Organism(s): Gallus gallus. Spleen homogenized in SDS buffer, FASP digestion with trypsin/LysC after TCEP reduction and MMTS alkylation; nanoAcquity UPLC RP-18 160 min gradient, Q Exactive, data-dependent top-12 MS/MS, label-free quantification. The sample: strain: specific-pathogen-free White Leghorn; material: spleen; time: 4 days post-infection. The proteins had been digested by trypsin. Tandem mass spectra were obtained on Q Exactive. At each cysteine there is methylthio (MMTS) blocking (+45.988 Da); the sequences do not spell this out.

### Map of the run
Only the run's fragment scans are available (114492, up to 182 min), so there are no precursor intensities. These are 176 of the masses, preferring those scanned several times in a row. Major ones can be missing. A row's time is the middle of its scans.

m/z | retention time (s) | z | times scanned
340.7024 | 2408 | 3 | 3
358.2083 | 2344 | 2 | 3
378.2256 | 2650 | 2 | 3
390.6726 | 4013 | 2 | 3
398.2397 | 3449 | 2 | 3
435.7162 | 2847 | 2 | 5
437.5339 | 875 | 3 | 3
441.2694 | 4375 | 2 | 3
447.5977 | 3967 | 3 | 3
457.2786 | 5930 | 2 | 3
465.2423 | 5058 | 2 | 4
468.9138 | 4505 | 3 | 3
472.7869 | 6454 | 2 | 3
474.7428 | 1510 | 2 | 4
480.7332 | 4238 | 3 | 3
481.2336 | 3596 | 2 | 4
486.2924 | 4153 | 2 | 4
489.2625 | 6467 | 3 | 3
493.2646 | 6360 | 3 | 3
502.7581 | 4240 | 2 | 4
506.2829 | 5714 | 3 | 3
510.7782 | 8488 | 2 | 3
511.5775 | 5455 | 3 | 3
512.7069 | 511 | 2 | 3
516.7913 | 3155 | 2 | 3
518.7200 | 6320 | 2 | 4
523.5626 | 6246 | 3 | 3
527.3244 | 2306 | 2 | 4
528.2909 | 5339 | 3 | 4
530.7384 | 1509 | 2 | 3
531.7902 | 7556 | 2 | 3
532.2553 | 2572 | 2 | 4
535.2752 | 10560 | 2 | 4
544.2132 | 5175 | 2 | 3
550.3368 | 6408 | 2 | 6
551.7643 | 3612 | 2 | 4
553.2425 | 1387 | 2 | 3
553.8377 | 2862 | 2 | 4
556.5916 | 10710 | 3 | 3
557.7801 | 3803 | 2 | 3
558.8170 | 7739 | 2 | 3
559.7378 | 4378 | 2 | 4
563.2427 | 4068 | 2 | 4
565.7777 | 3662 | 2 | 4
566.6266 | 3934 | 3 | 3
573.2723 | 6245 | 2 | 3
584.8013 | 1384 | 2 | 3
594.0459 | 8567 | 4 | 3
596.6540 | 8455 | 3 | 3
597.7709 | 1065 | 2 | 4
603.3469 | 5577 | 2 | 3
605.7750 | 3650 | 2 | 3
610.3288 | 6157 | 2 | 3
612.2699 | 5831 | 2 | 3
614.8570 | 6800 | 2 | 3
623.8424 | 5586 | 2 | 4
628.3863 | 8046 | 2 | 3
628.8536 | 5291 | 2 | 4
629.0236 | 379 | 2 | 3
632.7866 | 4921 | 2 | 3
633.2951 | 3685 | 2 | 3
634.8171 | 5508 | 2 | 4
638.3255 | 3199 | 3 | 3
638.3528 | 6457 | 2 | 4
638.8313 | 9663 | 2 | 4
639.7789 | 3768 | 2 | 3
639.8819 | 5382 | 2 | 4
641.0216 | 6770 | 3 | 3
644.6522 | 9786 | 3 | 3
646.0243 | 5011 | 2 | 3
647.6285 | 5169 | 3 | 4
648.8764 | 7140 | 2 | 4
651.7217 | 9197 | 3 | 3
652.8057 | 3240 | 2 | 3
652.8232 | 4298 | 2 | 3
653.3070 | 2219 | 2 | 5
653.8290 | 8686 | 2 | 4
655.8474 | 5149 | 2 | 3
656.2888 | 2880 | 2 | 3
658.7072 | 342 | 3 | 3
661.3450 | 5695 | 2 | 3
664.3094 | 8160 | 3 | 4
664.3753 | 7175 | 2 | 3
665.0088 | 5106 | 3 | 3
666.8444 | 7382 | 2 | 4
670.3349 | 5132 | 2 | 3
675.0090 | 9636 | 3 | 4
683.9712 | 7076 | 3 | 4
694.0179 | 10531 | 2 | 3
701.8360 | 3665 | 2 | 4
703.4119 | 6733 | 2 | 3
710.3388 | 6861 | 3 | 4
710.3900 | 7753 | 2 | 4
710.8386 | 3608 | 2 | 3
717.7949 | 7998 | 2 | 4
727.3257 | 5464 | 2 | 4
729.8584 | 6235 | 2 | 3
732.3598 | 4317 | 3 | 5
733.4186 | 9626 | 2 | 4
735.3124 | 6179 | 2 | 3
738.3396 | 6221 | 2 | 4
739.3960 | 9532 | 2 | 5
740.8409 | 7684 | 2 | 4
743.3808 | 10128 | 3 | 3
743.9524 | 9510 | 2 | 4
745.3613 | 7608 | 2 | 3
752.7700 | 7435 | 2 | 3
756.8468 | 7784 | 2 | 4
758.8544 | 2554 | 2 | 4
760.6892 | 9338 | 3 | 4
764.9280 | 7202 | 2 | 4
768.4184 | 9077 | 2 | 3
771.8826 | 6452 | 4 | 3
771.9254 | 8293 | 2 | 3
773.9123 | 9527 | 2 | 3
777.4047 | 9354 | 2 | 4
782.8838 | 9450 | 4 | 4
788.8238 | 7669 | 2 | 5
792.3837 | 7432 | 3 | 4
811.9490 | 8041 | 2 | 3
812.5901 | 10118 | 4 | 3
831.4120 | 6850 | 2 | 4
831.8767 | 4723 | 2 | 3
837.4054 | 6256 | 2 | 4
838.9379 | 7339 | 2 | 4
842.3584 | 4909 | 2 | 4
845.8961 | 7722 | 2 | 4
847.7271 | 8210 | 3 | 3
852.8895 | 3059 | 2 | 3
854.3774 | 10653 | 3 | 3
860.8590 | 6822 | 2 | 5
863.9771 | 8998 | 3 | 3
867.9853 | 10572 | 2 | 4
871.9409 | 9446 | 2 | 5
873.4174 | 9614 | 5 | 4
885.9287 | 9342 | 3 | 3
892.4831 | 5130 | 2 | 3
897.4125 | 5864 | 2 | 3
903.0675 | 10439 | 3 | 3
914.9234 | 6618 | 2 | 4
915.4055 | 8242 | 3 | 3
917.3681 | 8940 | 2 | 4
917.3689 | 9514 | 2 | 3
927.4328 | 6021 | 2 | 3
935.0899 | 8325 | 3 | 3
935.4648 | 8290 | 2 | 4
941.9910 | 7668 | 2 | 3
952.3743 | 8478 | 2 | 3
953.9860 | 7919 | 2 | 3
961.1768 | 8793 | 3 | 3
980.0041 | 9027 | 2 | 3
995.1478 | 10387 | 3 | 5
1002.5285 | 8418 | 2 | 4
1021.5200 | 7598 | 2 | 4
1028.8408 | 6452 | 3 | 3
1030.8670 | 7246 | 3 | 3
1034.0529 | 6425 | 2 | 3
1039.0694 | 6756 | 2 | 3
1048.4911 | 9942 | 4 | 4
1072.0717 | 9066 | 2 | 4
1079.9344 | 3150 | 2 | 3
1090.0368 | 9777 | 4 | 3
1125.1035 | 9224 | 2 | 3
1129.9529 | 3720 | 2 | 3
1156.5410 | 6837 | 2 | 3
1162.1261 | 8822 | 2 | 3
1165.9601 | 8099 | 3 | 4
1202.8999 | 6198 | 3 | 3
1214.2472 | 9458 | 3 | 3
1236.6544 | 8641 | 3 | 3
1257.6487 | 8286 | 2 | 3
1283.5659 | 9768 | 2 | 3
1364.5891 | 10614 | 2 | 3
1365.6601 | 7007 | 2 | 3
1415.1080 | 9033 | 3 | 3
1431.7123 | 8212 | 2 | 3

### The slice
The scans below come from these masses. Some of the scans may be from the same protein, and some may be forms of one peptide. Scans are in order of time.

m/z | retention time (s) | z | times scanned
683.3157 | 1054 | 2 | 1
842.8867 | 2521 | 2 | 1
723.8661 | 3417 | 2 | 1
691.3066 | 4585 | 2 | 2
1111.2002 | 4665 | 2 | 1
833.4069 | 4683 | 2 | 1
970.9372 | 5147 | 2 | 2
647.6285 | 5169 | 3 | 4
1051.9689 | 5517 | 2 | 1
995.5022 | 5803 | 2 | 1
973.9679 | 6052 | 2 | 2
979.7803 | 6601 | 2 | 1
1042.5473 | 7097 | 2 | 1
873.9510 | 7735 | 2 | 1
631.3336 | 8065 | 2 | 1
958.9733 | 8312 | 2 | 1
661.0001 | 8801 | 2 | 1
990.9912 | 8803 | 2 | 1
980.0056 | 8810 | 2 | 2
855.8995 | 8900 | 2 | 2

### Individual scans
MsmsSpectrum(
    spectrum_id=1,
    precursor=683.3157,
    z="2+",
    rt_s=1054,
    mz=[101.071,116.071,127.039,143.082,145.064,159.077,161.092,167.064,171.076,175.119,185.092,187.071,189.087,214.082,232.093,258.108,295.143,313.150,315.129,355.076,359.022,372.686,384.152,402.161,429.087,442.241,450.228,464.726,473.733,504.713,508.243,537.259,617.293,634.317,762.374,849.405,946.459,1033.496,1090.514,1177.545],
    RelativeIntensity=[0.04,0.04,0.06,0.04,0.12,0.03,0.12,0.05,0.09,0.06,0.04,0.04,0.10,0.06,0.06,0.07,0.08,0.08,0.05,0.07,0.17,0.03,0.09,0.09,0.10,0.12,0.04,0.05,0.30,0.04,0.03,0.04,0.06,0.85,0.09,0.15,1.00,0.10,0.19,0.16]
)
Suggested sequence: TSSGSPSQPSTSSR
Probability correct: 0.99
Other candidates: none
Marked peaks: 101.071 imm(Q), 161.092 a2, 171.076 b2-H2O, 175.119 y1, 185.092 internal SP, 189.087 b2, 214.082 internal SSG-H2O, 232.093 internal SSG, 258.108 b3-H2O, 313.150 internal PSQ, 315.129 b4-H2O, 372.686 y7-H2O++, 402.161 b5-H2O, 450.228 y4, 464.726 y9-H2O++, 473.733 y9++, 508.243 y10-H2O++, 537.259 y5, 617.293 y6-NH3, 634.317 y6, 762.374 y7, 849.405 y8, 946.459 y9, 1033.496 y10, 1090.514 y11, 1177.545 y12

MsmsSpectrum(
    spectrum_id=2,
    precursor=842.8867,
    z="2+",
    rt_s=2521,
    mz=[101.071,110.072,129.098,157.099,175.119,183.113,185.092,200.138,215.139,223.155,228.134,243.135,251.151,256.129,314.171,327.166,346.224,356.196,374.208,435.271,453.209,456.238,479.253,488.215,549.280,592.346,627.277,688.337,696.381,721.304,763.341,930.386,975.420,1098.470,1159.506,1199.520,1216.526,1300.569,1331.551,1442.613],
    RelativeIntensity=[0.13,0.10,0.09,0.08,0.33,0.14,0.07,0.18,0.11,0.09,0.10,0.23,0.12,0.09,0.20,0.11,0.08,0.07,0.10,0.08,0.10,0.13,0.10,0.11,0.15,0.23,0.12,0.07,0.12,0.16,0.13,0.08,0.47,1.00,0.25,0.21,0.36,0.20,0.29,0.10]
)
Suggested sequence: LEAATTPATSDSYSDR
Probability correct: 0.99
Other candidates: none
Marked peaks: 175.119 y1, 215.139 a2, 243.135 b2, 314.171 b3, 627.277 y5, 930.386 y8, 1098.470 y10, 1199.520 y11, 1300.569 y12

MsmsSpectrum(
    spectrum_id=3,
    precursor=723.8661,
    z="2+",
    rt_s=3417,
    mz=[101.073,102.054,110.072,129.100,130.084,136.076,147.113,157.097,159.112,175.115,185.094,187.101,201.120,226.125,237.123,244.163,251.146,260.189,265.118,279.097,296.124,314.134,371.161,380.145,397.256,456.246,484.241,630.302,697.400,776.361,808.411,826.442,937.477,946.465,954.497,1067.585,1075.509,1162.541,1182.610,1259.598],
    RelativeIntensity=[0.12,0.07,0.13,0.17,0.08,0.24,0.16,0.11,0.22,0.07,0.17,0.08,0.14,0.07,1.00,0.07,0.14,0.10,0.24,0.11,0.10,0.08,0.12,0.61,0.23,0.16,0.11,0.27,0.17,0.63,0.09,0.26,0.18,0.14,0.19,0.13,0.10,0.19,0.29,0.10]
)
Suggested sequence: TYDLQESNVHLK
Probability correct: 0.99
Other candidates: none
Marked peaks: 102.054 imm(E), 110.072 imm(H), 130.084 y1-NH3, 136.076 imm(Y), 147.113 y1, 237.123 a2, 265.118 b2, 279.097 internal YD, 380.145 b3, 397.256 y3, 697.400 y6, 826.442 y7, 937.477 y8-NH3, 954.497 y8, 1067.585 y9, 1182.610 y10

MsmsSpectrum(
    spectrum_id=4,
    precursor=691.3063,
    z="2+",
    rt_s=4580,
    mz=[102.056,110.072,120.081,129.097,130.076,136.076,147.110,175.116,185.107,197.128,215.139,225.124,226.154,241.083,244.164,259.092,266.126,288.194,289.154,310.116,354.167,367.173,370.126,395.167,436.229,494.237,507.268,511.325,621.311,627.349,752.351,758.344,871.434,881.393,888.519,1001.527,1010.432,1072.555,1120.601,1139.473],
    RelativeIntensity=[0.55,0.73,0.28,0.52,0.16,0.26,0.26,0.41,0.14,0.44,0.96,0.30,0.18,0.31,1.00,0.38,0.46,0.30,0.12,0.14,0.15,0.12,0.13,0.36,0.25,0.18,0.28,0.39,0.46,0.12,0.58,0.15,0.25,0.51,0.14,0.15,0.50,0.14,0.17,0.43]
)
Suggested sequence: ELEEEMNAFNR
Probability correct: 0.99
Other candidates: none
Marked peaks: 102.056 a1, 120.081 imm(F), 175.116 y1, 215.139 a2, 225.124 b2-H2O, 241.083 internal EE-H2O, 259.092 internal EE, 354.167 b3-H2O, 436.229 y3, 507.268 y4, 621.311 y5, 752.351 y6, 881.393 y7, 1010.432 y8, 1139.473 y9

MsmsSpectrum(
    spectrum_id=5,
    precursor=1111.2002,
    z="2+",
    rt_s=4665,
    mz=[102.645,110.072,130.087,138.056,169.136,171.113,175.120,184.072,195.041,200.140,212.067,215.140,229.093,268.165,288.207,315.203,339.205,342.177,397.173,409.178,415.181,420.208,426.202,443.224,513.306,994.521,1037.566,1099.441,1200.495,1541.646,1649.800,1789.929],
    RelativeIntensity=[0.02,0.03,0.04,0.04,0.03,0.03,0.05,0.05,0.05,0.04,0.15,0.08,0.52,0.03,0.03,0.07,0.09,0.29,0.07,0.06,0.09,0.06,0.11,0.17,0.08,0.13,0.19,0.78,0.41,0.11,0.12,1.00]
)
Suggested sequence: no confident match

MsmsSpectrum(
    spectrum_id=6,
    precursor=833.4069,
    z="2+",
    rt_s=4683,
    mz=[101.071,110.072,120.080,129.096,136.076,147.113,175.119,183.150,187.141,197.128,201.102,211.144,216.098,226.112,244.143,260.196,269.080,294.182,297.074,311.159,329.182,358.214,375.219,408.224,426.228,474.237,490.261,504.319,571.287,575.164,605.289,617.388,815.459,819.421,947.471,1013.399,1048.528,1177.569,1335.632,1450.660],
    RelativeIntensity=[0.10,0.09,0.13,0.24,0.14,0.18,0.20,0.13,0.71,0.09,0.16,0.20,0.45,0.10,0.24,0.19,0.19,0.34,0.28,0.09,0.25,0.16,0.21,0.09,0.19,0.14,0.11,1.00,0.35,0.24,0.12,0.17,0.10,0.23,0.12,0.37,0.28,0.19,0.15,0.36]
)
Suggested sequence: TIDGTETQTIDDLSR picked at isotope +1
Probability correct: 0.99
Other candidates: none
Marked peaks: 101.071 imm(Q), 175.119 y1, 187.141 a2, 197.128 b2-H2O, 244.143 y2-H2O, 474.237 y8++, 490.261 y4, 605.289 y5, 819.421 y7, 947.471 y8, 1048.528 y9, 1177.569 y10, 1335.632 y12, 1450.660 y13

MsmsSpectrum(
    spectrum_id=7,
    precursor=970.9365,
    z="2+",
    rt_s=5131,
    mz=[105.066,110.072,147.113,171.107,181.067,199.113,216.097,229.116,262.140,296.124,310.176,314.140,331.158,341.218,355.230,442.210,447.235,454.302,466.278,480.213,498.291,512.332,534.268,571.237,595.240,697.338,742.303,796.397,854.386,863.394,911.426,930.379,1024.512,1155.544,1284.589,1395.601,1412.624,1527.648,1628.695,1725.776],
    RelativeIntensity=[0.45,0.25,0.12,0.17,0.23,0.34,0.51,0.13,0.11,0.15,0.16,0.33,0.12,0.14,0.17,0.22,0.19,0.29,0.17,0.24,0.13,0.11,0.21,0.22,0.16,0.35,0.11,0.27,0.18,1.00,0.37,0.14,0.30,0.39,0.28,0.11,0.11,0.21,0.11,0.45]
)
Suggested sequence: SQPTDQEMLDVYSHYK
Probability correct: 0.99
Other candidates: none
Marked peaks: 110.072 imm(H), 147.113 y1, 216.097 b2, 229.116 internal LD, 296.124 b3-NH3, 310.176 y2, 447.235 y3, 534.268 y4, 571.237 internal PTDQE, 697.338 y5, 796.397 y6, 854.386 y14-H2O++, 863.394 y14++, 911.426 y7, 1024.512 y8, 1155.544 y9, 1284.589 y10, 1395.601 y11-NH3, 1725.776 y14

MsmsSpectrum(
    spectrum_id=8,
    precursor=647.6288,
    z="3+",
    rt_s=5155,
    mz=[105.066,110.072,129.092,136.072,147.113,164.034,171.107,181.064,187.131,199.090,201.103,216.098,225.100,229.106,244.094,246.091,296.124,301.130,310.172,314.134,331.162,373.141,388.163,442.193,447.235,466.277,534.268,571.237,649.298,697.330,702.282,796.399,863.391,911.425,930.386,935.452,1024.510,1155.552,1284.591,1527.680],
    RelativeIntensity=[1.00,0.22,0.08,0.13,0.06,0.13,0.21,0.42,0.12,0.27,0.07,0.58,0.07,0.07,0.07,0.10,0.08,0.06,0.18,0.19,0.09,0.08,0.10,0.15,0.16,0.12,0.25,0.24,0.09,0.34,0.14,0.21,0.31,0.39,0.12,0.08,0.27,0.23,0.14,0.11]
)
The same neutral mass as scan 7, in a different charge state and at about the same time. Recurring here: scan 7's y4, y5, y6, y7, y8, y9, y10 and y14++.
Suggested sequence: SQPTDQEMLDVYSHYK
Probability correct: 0.99
Other candidates: none
Marked peaks: 110.072 imm(H), 147.113 y1, 216.098 b2, 225.100 internal SH, 244.094 internal DQ, 296.124 b3-NH3, 301.130 internal HY, 314.134 internal PTD, 388.163 internal YSH, 442.193 internal QPTD, 447.235 y3, 534.268 y4, 571.237 internal PTDQE, 697.330 y5, 796.399 y6, 863.391 y14++, 911.425 y7, 1024.510 y8, 1155.552 y9, 1284.591 y10, 1527.680 y12

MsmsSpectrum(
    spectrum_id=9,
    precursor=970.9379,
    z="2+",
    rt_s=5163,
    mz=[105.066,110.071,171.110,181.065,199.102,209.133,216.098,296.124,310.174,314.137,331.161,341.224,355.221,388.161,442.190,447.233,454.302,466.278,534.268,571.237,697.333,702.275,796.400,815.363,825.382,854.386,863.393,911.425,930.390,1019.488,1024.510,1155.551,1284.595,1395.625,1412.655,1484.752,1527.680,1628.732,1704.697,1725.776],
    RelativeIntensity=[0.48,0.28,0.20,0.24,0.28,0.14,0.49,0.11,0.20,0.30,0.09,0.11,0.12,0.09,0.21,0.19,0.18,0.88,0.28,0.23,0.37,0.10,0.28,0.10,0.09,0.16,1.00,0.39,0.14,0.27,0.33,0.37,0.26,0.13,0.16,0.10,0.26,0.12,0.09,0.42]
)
Same precursor as scan 7. Recurring here: scan 7's y5, y6, y7, y8, y9, y10, y14 and y14++.
Suggested sequence: SQPTDQEMLDVYSHYK
Probability correct: 0.99
Other candidates: none
Marked peaks: 110.071 imm(H), 216.098 b2, 296.124 b3-NH3, 310.174 y2, 314.137 internal PTD, 388.161 internal YSH, 442.190 internal QPTD, 447.233 y3, 534.268 y4, 571.237 internal PTDQE, 697.333 y5, 702.275 internal PTDQEM, 796.400 y6, 854.386 y14-H2O++, 863.393 y14++, 911.425 y7, 1024.510 y8, 1155.551 y9, 1284.595 y10, 1395.625 y11-NH3, 1412.655 y11, 1527.680 y12, 1628.732 y13, 1725.776 y14

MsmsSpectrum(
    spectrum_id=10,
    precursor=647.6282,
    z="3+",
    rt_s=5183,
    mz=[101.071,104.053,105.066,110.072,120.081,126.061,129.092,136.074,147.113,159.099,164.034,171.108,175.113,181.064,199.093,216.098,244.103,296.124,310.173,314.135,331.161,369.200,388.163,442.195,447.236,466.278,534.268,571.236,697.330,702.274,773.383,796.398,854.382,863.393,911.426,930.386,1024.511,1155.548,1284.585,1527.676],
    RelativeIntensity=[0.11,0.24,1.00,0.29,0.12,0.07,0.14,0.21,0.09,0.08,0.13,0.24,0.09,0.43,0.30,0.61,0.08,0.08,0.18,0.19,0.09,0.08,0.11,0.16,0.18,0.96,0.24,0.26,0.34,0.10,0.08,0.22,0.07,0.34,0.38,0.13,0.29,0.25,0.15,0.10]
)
The same neutral mass as scan 9, in a different charge state and at about the same time. The peaks in common include scan 9's y5, y6, y7, y8, y9, y10, y12 and y14++.
Suggested sequence: SQPTDQEMLDVYSHYK
Probability correct: 0.99
Other candidates: none
Marked peaks: 101.071 imm(Q), 104.053 imm(M), 110.072 imm(H), 136.074 imm(Y), 147.113 y1, 216.098 b2, 296.124 b3-NH3, 310.173 y2, 314.135 internal PTD, 388.163 internal YSH, 442.195 internal QPTD, 447.236 y3, 534.268 y4, 571.236 internal PTDQE, 697.330 y5, 702.274 internal PTDQEM, 796.398 y6, 854.382 y14-H2O++, 863.393 y14++, 911.426 y7, 1024.511 y8, 1155.548 y9, 1284.585 y10, 1527.676 y12

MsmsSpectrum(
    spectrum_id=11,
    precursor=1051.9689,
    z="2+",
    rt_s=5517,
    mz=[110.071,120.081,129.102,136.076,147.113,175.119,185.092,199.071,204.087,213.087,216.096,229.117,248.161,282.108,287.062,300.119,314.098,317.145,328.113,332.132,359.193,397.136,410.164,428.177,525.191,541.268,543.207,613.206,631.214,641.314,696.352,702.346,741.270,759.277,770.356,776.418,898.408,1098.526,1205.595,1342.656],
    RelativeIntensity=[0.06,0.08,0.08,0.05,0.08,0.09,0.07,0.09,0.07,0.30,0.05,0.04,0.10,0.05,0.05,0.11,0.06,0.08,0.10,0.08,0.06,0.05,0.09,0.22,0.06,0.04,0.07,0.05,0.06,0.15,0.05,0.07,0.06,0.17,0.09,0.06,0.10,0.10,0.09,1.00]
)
Suggested sequence: DTDPDSQPFSLQETYETK picked at isotope +2
Probability correct: 0.90
Other candidates: none
Marked peaks: 120.081 imm(F), 129.102 y1-H2O, 136.076 imm(Y), 147.113 y1, 185.092 internal DP-CO, 199.071 b2-H2O, 213.087 internal DP, 216.096 internal SQ, 248.161 y2, 282.108 internal PDS-H2O, 300.119 internal PDS, 314.098 b3-H2O, 328.113 internal DPD, 359.193 y3-H2O, 428.177 internal PDSQ, 613.206 b6-H2O, 631.214 b6, 641.314 y5, 702.346 internal PFSLQE, 741.270 b7-H2O, 759.277 b7, 770.356 y6, 898.408 y7, 1098.526 y9, 1342.656 y11

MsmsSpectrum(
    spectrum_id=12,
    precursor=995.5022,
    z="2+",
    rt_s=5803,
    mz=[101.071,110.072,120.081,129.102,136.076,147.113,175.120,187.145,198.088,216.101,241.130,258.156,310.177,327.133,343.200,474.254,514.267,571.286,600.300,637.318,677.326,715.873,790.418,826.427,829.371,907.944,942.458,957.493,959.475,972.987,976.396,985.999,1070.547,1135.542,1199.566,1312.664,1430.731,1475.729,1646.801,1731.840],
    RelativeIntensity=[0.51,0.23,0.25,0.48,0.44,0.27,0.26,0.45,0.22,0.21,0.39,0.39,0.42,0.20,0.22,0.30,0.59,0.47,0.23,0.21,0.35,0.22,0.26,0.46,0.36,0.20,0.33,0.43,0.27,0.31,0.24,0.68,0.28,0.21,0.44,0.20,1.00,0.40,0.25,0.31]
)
Suggested sequence: TRPTDEELKELYGFYK picked at isotope +1
Probability correct: 0.99
Other candidates: none
Marked peaks: 120.081 imm(F), 129.102 y1-H2O, 136.076 imm(Y), 147.113 y1, 241.130 b2-NH3, 258.156 b2, 310.177 y2, 514.267 y4, 571.286 b5, 600.300 b10++, 677.326 y5, 790.418 y6, 829.371 b7, 942.458 b8, 985.999 parent-H2O++, 1070.547 b9, 1312.664 b11, 1475.729 b12, 1731.840 y14

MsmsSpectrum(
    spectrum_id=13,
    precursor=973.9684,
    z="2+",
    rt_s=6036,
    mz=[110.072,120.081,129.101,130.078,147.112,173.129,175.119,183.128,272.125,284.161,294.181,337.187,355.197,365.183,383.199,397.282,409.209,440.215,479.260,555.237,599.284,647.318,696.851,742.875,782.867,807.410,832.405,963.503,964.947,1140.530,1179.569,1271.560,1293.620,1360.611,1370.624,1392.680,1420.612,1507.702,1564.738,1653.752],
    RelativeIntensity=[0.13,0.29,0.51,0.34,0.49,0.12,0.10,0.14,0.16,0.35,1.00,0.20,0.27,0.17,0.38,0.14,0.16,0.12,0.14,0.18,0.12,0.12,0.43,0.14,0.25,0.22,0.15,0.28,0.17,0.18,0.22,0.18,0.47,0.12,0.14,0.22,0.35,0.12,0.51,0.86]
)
Suggested sequence: (-17.03)-QATVGDVNTDRPGMLDFK
Probability correct: 0.99
Other candidates: none
Marked peaks: 120.081 imm(F), 129.101 y1-H2O, 147.112 y1, 272.125 internal VGD, 294.181 y2, 355.197 a4, 365.183 b4-H2O, 383.199 b4, 409.209 y3, 440.215 b5, 555.237 b6, 647.318 y11++, 696.851 y12++, 782.867 y14++, 807.410 y7, 832.405 y15++, 963.503 y8, 964.947 parent-H2O++, 1140.530 b11, 1179.569 y10, 1293.620 y11, 1392.680 y12, 1507.702 y13, 1564.738 y14, 1653.752 b16

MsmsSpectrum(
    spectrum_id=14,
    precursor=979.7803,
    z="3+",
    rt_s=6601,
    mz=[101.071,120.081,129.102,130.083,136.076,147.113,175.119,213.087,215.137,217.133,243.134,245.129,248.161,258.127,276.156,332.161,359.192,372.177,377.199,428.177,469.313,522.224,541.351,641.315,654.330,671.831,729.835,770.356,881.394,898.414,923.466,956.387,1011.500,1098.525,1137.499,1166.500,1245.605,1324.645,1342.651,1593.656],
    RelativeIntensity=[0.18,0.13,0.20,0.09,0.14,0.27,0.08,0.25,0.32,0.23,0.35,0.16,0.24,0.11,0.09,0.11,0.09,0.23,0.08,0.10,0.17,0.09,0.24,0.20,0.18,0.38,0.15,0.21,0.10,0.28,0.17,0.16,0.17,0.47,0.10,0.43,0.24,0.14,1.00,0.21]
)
Suggested sequence: LEEMGFKDTDPDSQPFSLQETYETK picked at isotope +2
Probability correct: 0.99
Other candidates: none
Marked peaks: 101.071 imm(Q), 120.081 imm(F), 129.102 y1-H2O, 136.076 imm(Y), 147.113 y1, 213.087 internal DP, 215.137 a2, 217.133 internal PF-CO, 243.134 b2, 245.129 internal PF, 248.161 y2, 332.161 internal PFS, 359.192 y3-H2O, 372.177 b3, 377.199 y3, 428.177 internal PDSQ, 641.315 y5, 671.831 y11++, 770.356 y6, 881.394 y7-NH3, 898.414 y7, 1011.500 y8, 1098.525 y9, 1166.500 b10, 1245.605 y10, 1324.645 y11-H2O, 1342.651 y11

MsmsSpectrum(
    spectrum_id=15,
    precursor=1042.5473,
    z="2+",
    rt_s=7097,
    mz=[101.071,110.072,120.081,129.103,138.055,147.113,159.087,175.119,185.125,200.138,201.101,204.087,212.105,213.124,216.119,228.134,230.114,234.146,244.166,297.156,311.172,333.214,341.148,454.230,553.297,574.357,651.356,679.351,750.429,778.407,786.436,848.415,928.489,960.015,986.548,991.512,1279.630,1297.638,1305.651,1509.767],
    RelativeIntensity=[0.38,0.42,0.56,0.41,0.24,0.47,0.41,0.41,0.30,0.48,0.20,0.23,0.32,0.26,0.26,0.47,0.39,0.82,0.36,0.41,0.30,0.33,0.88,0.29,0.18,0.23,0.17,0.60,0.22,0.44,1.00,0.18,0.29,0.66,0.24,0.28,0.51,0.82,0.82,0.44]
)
Suggested sequence: NLSLGGHVGFDSLPDQLVSK picked at isotope +1
Probability correct: 0.90
Other candidates: none
Marked peaks: 101.071 imm(Q), 110.072 imm(H), 120.081 imm(F), 129.103 y1-H2O, 147.113 y1, 200.138 a2, 228.134 b2, 234.146 y2, 297.156 b3-H2O, 333.214 y3, 341.148 internal PDQ, 454.230 internal LPDQ, 553.297 internal PDQLV, 574.357 y5, 651.356 a7, 679.351 b7, 750.429 a8, 778.407 b8, 786.436 y7, 928.489 y18++, 986.548 y9, 1279.630 b13-H2O, 1297.638 b13, 1305.651 y12

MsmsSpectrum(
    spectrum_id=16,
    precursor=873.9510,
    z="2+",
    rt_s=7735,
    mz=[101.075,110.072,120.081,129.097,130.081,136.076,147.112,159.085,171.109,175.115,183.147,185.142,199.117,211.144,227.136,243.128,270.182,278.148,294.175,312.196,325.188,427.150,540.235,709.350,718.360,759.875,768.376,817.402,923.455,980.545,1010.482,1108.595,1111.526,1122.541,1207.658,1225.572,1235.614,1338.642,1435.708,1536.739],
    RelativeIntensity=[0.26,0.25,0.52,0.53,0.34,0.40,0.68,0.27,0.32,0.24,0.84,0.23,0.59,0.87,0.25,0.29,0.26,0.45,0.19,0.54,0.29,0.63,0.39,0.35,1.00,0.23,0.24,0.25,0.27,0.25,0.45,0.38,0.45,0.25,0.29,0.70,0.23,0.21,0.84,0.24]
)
Suggested sequence: IPTPLNTSGVQVICMK
Probability correct: 0.99
Other candidates: none
Marked peaks: 147.112 y1, 183.147 a2, 211.144 b2, 312.196 b3, 325.188 internal PLN, 427.150 y3, 540.235 y4, 709.350 y13-H2O++, 718.360 y13++, 759.875 y14-H2O++, 817.402 y15++, 923.455 y8, 980.545 b10, 1010.482 y9, 1108.595 b11, 1111.526 y10, 1207.658 b12, 1225.572 y11, 1338.642 y12, 1435.708 y13, 1536.739 y14

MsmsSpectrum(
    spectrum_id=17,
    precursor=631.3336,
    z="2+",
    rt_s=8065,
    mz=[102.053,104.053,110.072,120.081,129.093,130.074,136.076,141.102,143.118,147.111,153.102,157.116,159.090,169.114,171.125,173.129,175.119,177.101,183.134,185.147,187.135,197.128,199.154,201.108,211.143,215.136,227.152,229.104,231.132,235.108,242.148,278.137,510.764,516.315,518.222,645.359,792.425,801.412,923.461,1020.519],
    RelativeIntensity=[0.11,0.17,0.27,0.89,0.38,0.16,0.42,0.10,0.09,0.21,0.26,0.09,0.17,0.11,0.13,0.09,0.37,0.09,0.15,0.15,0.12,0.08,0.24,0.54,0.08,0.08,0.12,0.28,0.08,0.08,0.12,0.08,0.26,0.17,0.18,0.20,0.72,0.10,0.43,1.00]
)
Suggested sequence: GALPMFELVER
Probability correct: 0.99
Other candidates: none
Marked peaks: 104.053 imm(M), 120.081 imm(F), 175.119 y1, 211.143 internal LP, 242.148 b3, 510.764 y8++, 516.315 y4, 645.359 y5, 792.425 y6, 923.461 y7, 1020.519 y8

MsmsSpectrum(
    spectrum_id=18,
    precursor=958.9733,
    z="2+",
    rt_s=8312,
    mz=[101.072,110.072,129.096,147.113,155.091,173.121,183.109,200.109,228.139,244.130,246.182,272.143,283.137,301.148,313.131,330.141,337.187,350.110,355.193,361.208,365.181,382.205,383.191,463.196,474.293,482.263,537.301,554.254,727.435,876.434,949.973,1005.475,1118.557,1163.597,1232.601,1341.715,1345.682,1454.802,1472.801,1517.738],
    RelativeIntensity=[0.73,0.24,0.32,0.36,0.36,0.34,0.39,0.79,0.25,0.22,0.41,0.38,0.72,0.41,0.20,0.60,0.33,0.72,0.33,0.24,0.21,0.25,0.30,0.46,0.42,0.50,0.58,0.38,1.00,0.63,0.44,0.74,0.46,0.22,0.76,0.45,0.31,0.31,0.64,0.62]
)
Suggested sequence: QATVGDINIECPGVLDVK
Probability correct: 0.99
Other candidates: none
Marked peaks: 101.072 a1, 147.113 y1, 246.182 y2, 283.137 b3-H2O, 301.148 b3, 361.208 y3, 382.205 b4-H2O, 383.191 b4-NH3, 474.293 y4, 482.263 internal PGVLD, 554.254 b6-H2O, 727.435 y7, 876.434 y8, 949.973 parent-H2O++, 1005.475 y9, 1118.557 y10, 1232.601 y11, 1345.682 y12, 1517.738 y14

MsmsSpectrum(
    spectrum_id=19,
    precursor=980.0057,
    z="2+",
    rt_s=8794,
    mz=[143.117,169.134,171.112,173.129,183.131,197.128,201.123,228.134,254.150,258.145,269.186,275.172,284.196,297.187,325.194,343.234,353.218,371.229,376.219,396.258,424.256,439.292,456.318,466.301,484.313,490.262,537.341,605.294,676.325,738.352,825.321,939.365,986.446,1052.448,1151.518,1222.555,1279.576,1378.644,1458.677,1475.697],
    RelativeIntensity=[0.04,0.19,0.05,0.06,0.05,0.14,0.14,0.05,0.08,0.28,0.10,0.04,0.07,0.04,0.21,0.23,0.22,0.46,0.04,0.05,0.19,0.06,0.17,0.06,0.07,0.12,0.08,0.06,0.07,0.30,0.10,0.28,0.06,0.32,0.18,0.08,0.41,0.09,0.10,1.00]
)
Suggested sequence: ISLGLPVGAVINCADNTGAK
Probability correct: 0.98
Other candidates: none
Marked peaks: 143.117 internal LG-CO, 169.134 internal PV-CO, 171.112 internal LG, 173.129 a2, 197.128 internal PV, 201.123 b2, 228.134 internal IN, 254.150 internal PVG, 258.145 y3-NH3, 275.172 y3, 284.196 internal LGL, 343.234 a4, 353.218 b4-H2O, 371.229 b4, 376.219 y4, 424.256 internal PVGAV, 456.318 a5, 466.301 b5-H2O, 484.313 b5, 490.262 y5, 537.341 internal PVGAVI, 605.294 y6, 676.325 y7, 738.352 y15++, 825.321 y8, 939.365 y9, 1052.448 y10, 1151.518 y11, 1222.555 y12, 1279.576 y13, 1378.644 y14, 1458.677 y15-NH3, 1475.697 y15

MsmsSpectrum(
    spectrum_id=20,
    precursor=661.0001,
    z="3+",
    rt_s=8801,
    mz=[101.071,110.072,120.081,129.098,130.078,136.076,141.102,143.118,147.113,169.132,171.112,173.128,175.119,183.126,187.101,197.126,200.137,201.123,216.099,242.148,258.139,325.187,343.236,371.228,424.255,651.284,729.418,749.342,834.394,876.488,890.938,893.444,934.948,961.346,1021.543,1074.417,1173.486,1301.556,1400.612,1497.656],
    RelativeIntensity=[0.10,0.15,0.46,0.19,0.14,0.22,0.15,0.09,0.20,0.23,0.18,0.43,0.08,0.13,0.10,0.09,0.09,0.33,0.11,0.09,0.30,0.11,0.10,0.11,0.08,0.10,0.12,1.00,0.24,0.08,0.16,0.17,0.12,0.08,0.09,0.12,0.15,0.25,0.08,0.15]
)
Compared with scan 19, the neutral mass is about 21.98 Da heavier. Recurring here: that scan's b2 and b4. Moved by the same mass: that scan's y9 to 961.346, y10 to 1074.417, y11 to 1173.486, y13 to 1301.556, y14 to 1400.612.
Suggested sequence: ISLGLPVGAVINCADNTGAK and a sodium ion in place of a proton (+21.982 Da), position not fixed by the fragments
Probability correct: 0.90
Other candidates: none
Marked peaks: 143.118 internal LG-CO, 147.113 y1, 169.132 internal PV-CO, 171.112 internal LG, 173.128 a2, 197.126 internal PV, 200.137 y2-H2O, 201.123 b2, 216.099 internal NT, 325.187 internal PVGA, 343.236 a4, 371.228 b4, 424.255 internal PVGAV, 651.284 y13++, 749.342 y15++, 834.394 y17++, 890.938 y18++, 961.346 y9, 1074.417 y10, 1173.486 y11, 1301.556 y13, 1400.612 y14, 1497.656 y15

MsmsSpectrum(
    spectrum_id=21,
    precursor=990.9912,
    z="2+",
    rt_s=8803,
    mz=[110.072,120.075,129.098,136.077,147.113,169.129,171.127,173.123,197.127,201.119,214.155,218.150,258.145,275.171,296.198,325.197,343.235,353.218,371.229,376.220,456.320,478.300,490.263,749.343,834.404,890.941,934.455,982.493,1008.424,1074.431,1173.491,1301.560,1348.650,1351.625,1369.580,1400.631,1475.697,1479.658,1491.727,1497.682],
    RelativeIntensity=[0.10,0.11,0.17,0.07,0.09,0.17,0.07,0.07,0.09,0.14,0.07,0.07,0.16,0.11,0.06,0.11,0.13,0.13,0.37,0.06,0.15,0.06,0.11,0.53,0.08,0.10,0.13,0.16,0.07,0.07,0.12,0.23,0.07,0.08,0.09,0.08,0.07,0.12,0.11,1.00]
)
Same neutral mass as scan 20, at another charge and at about the same time. Shared peaks include scan 20's y10, y11, y13, y14, y15, y15++, y17++ and y18++.
Suggested sequence: ISLGLPVGAVINCADNTGAK with a sodium ion in place of a proton (+21.982 Da) (unlocalised)
Probability correct: 0.90
Other candidates: none
Marked peaks: 147.113 y1, 197.127 internal PV, 218.150 y2, 258.145 y3-NH3, 275.171 y3, 296.198 b3-H2O, 343.235 a4, 353.218 b4-H2O, 371.229 b4, 376.220 y4, 490.263 y5, 749.343 y15++, 834.404 y17++, 890.941 y18++, 934.455 y19++, 982.493 parent-NH3++, 1074.431 y10, 1173.491 y11, 1301.560 y13, 1400.631 y14, 1479.658 y15-H2O, 1491.727 b15, 1497.682 y15

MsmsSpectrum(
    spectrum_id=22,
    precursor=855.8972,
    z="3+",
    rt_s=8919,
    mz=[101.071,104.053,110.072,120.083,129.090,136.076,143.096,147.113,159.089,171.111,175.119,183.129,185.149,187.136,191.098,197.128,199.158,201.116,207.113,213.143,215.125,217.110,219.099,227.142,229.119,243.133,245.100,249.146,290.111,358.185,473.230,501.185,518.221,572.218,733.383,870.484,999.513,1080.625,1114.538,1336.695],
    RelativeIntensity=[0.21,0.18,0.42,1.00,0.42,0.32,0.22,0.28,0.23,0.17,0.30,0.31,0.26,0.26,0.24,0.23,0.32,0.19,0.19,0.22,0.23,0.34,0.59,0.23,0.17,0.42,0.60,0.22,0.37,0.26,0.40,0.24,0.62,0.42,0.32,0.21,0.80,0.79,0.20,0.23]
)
Suggested sequence: no reliable match

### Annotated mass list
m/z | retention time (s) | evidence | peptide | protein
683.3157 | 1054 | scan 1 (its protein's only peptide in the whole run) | TSSGSPSQPSTSSR | UHRF2 (rests on one peptide)
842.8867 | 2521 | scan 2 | LEAATTPATSDSYSDR | PPP1R12B
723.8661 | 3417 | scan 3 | TYDLQESNVHLK | SEPTIN8
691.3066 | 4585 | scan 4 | ELEEEMNAFNR | SEPTIN8
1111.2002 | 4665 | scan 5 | not assigned | -
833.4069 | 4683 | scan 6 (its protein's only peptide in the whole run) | TIDGTETQTIDDLSR picked at isotope +1 | UHRF2 (rests on one peptide)
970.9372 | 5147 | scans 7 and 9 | SQPTDQEMLDVYSHYK | DBI
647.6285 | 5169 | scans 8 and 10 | SQPTDQEMLDVYSHYK | DBI
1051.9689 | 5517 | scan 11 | DTDPDSQPFSLQETYETK picked at isotope +2 | SEPTIN8
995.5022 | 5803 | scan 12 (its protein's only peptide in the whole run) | TRPTDEELKELYGFYK picked at isotope +1 | ACBD7 (rests on one peptide)
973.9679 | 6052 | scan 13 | (-17.03)-QATVGDVNTDRPGMLDFK | DBI
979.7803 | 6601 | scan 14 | LEEMGFKDTDPDSQPFSLQETYETK picked at isotope +2 | SEPTIN8
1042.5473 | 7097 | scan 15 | NLSLGGHVGFDSLPDQLVSK picked at isotope +1 | SEPTIN8
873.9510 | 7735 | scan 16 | IPTPLNTSGVQVICMK | AP2M1
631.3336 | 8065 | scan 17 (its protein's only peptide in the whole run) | GALPMFELVER | ATG4B (rests on one peptide)
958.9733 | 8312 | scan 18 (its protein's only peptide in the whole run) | QATVGDINIECPGVLDVK | ACBD7 (rests on one peptide)
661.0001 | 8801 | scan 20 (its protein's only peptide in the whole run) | ISLGLPVGAVINCADNTGAK with a sodium ion in place of a proton (+21.982 Da); the site is not settled | RPL23 (rests on one peptide)
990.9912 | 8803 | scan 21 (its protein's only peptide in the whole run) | ISLGLPVGAVINCADNTGAK and a sodium ion in place of a proton (+21.982 Da), position not fixed by the fragments | RPL23 (rests on one peptide)
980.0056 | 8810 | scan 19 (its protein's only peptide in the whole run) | ISLGLPVGAVINCADNTGAK | RPL23 (rests on one peptide)
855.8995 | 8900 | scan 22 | not assigned | -

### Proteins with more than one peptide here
- Scans 1 and 6: 2 peptides of E3 ubiquitin-protein ligase UHRF (UHRF2, A0A8V0YPN2). These scans cover residues 7-21 and 107-120 of its 816 residues.
- Scans 3, 4, 11, 14 and 15: 5 peptides of Septin (SEPTIN8, A0A8V0YP86). These scans cover residues 16-35, 85-96, 303-327 and 388-398 of its 481 residues.
- Scans 7, 8, 9, 10 and 13: 2 peptides of Acyl-CoA-binding protein (DBI, Q9PRL8). These scans cover residues 17-50 of its 86 residues.
- Scans 12 and 18: 2 peptides of Acyl-CoA binding domain containing 7 (ACBD7, A0A8V0XB22). These scans cover residues 102-135 of its 171 residues.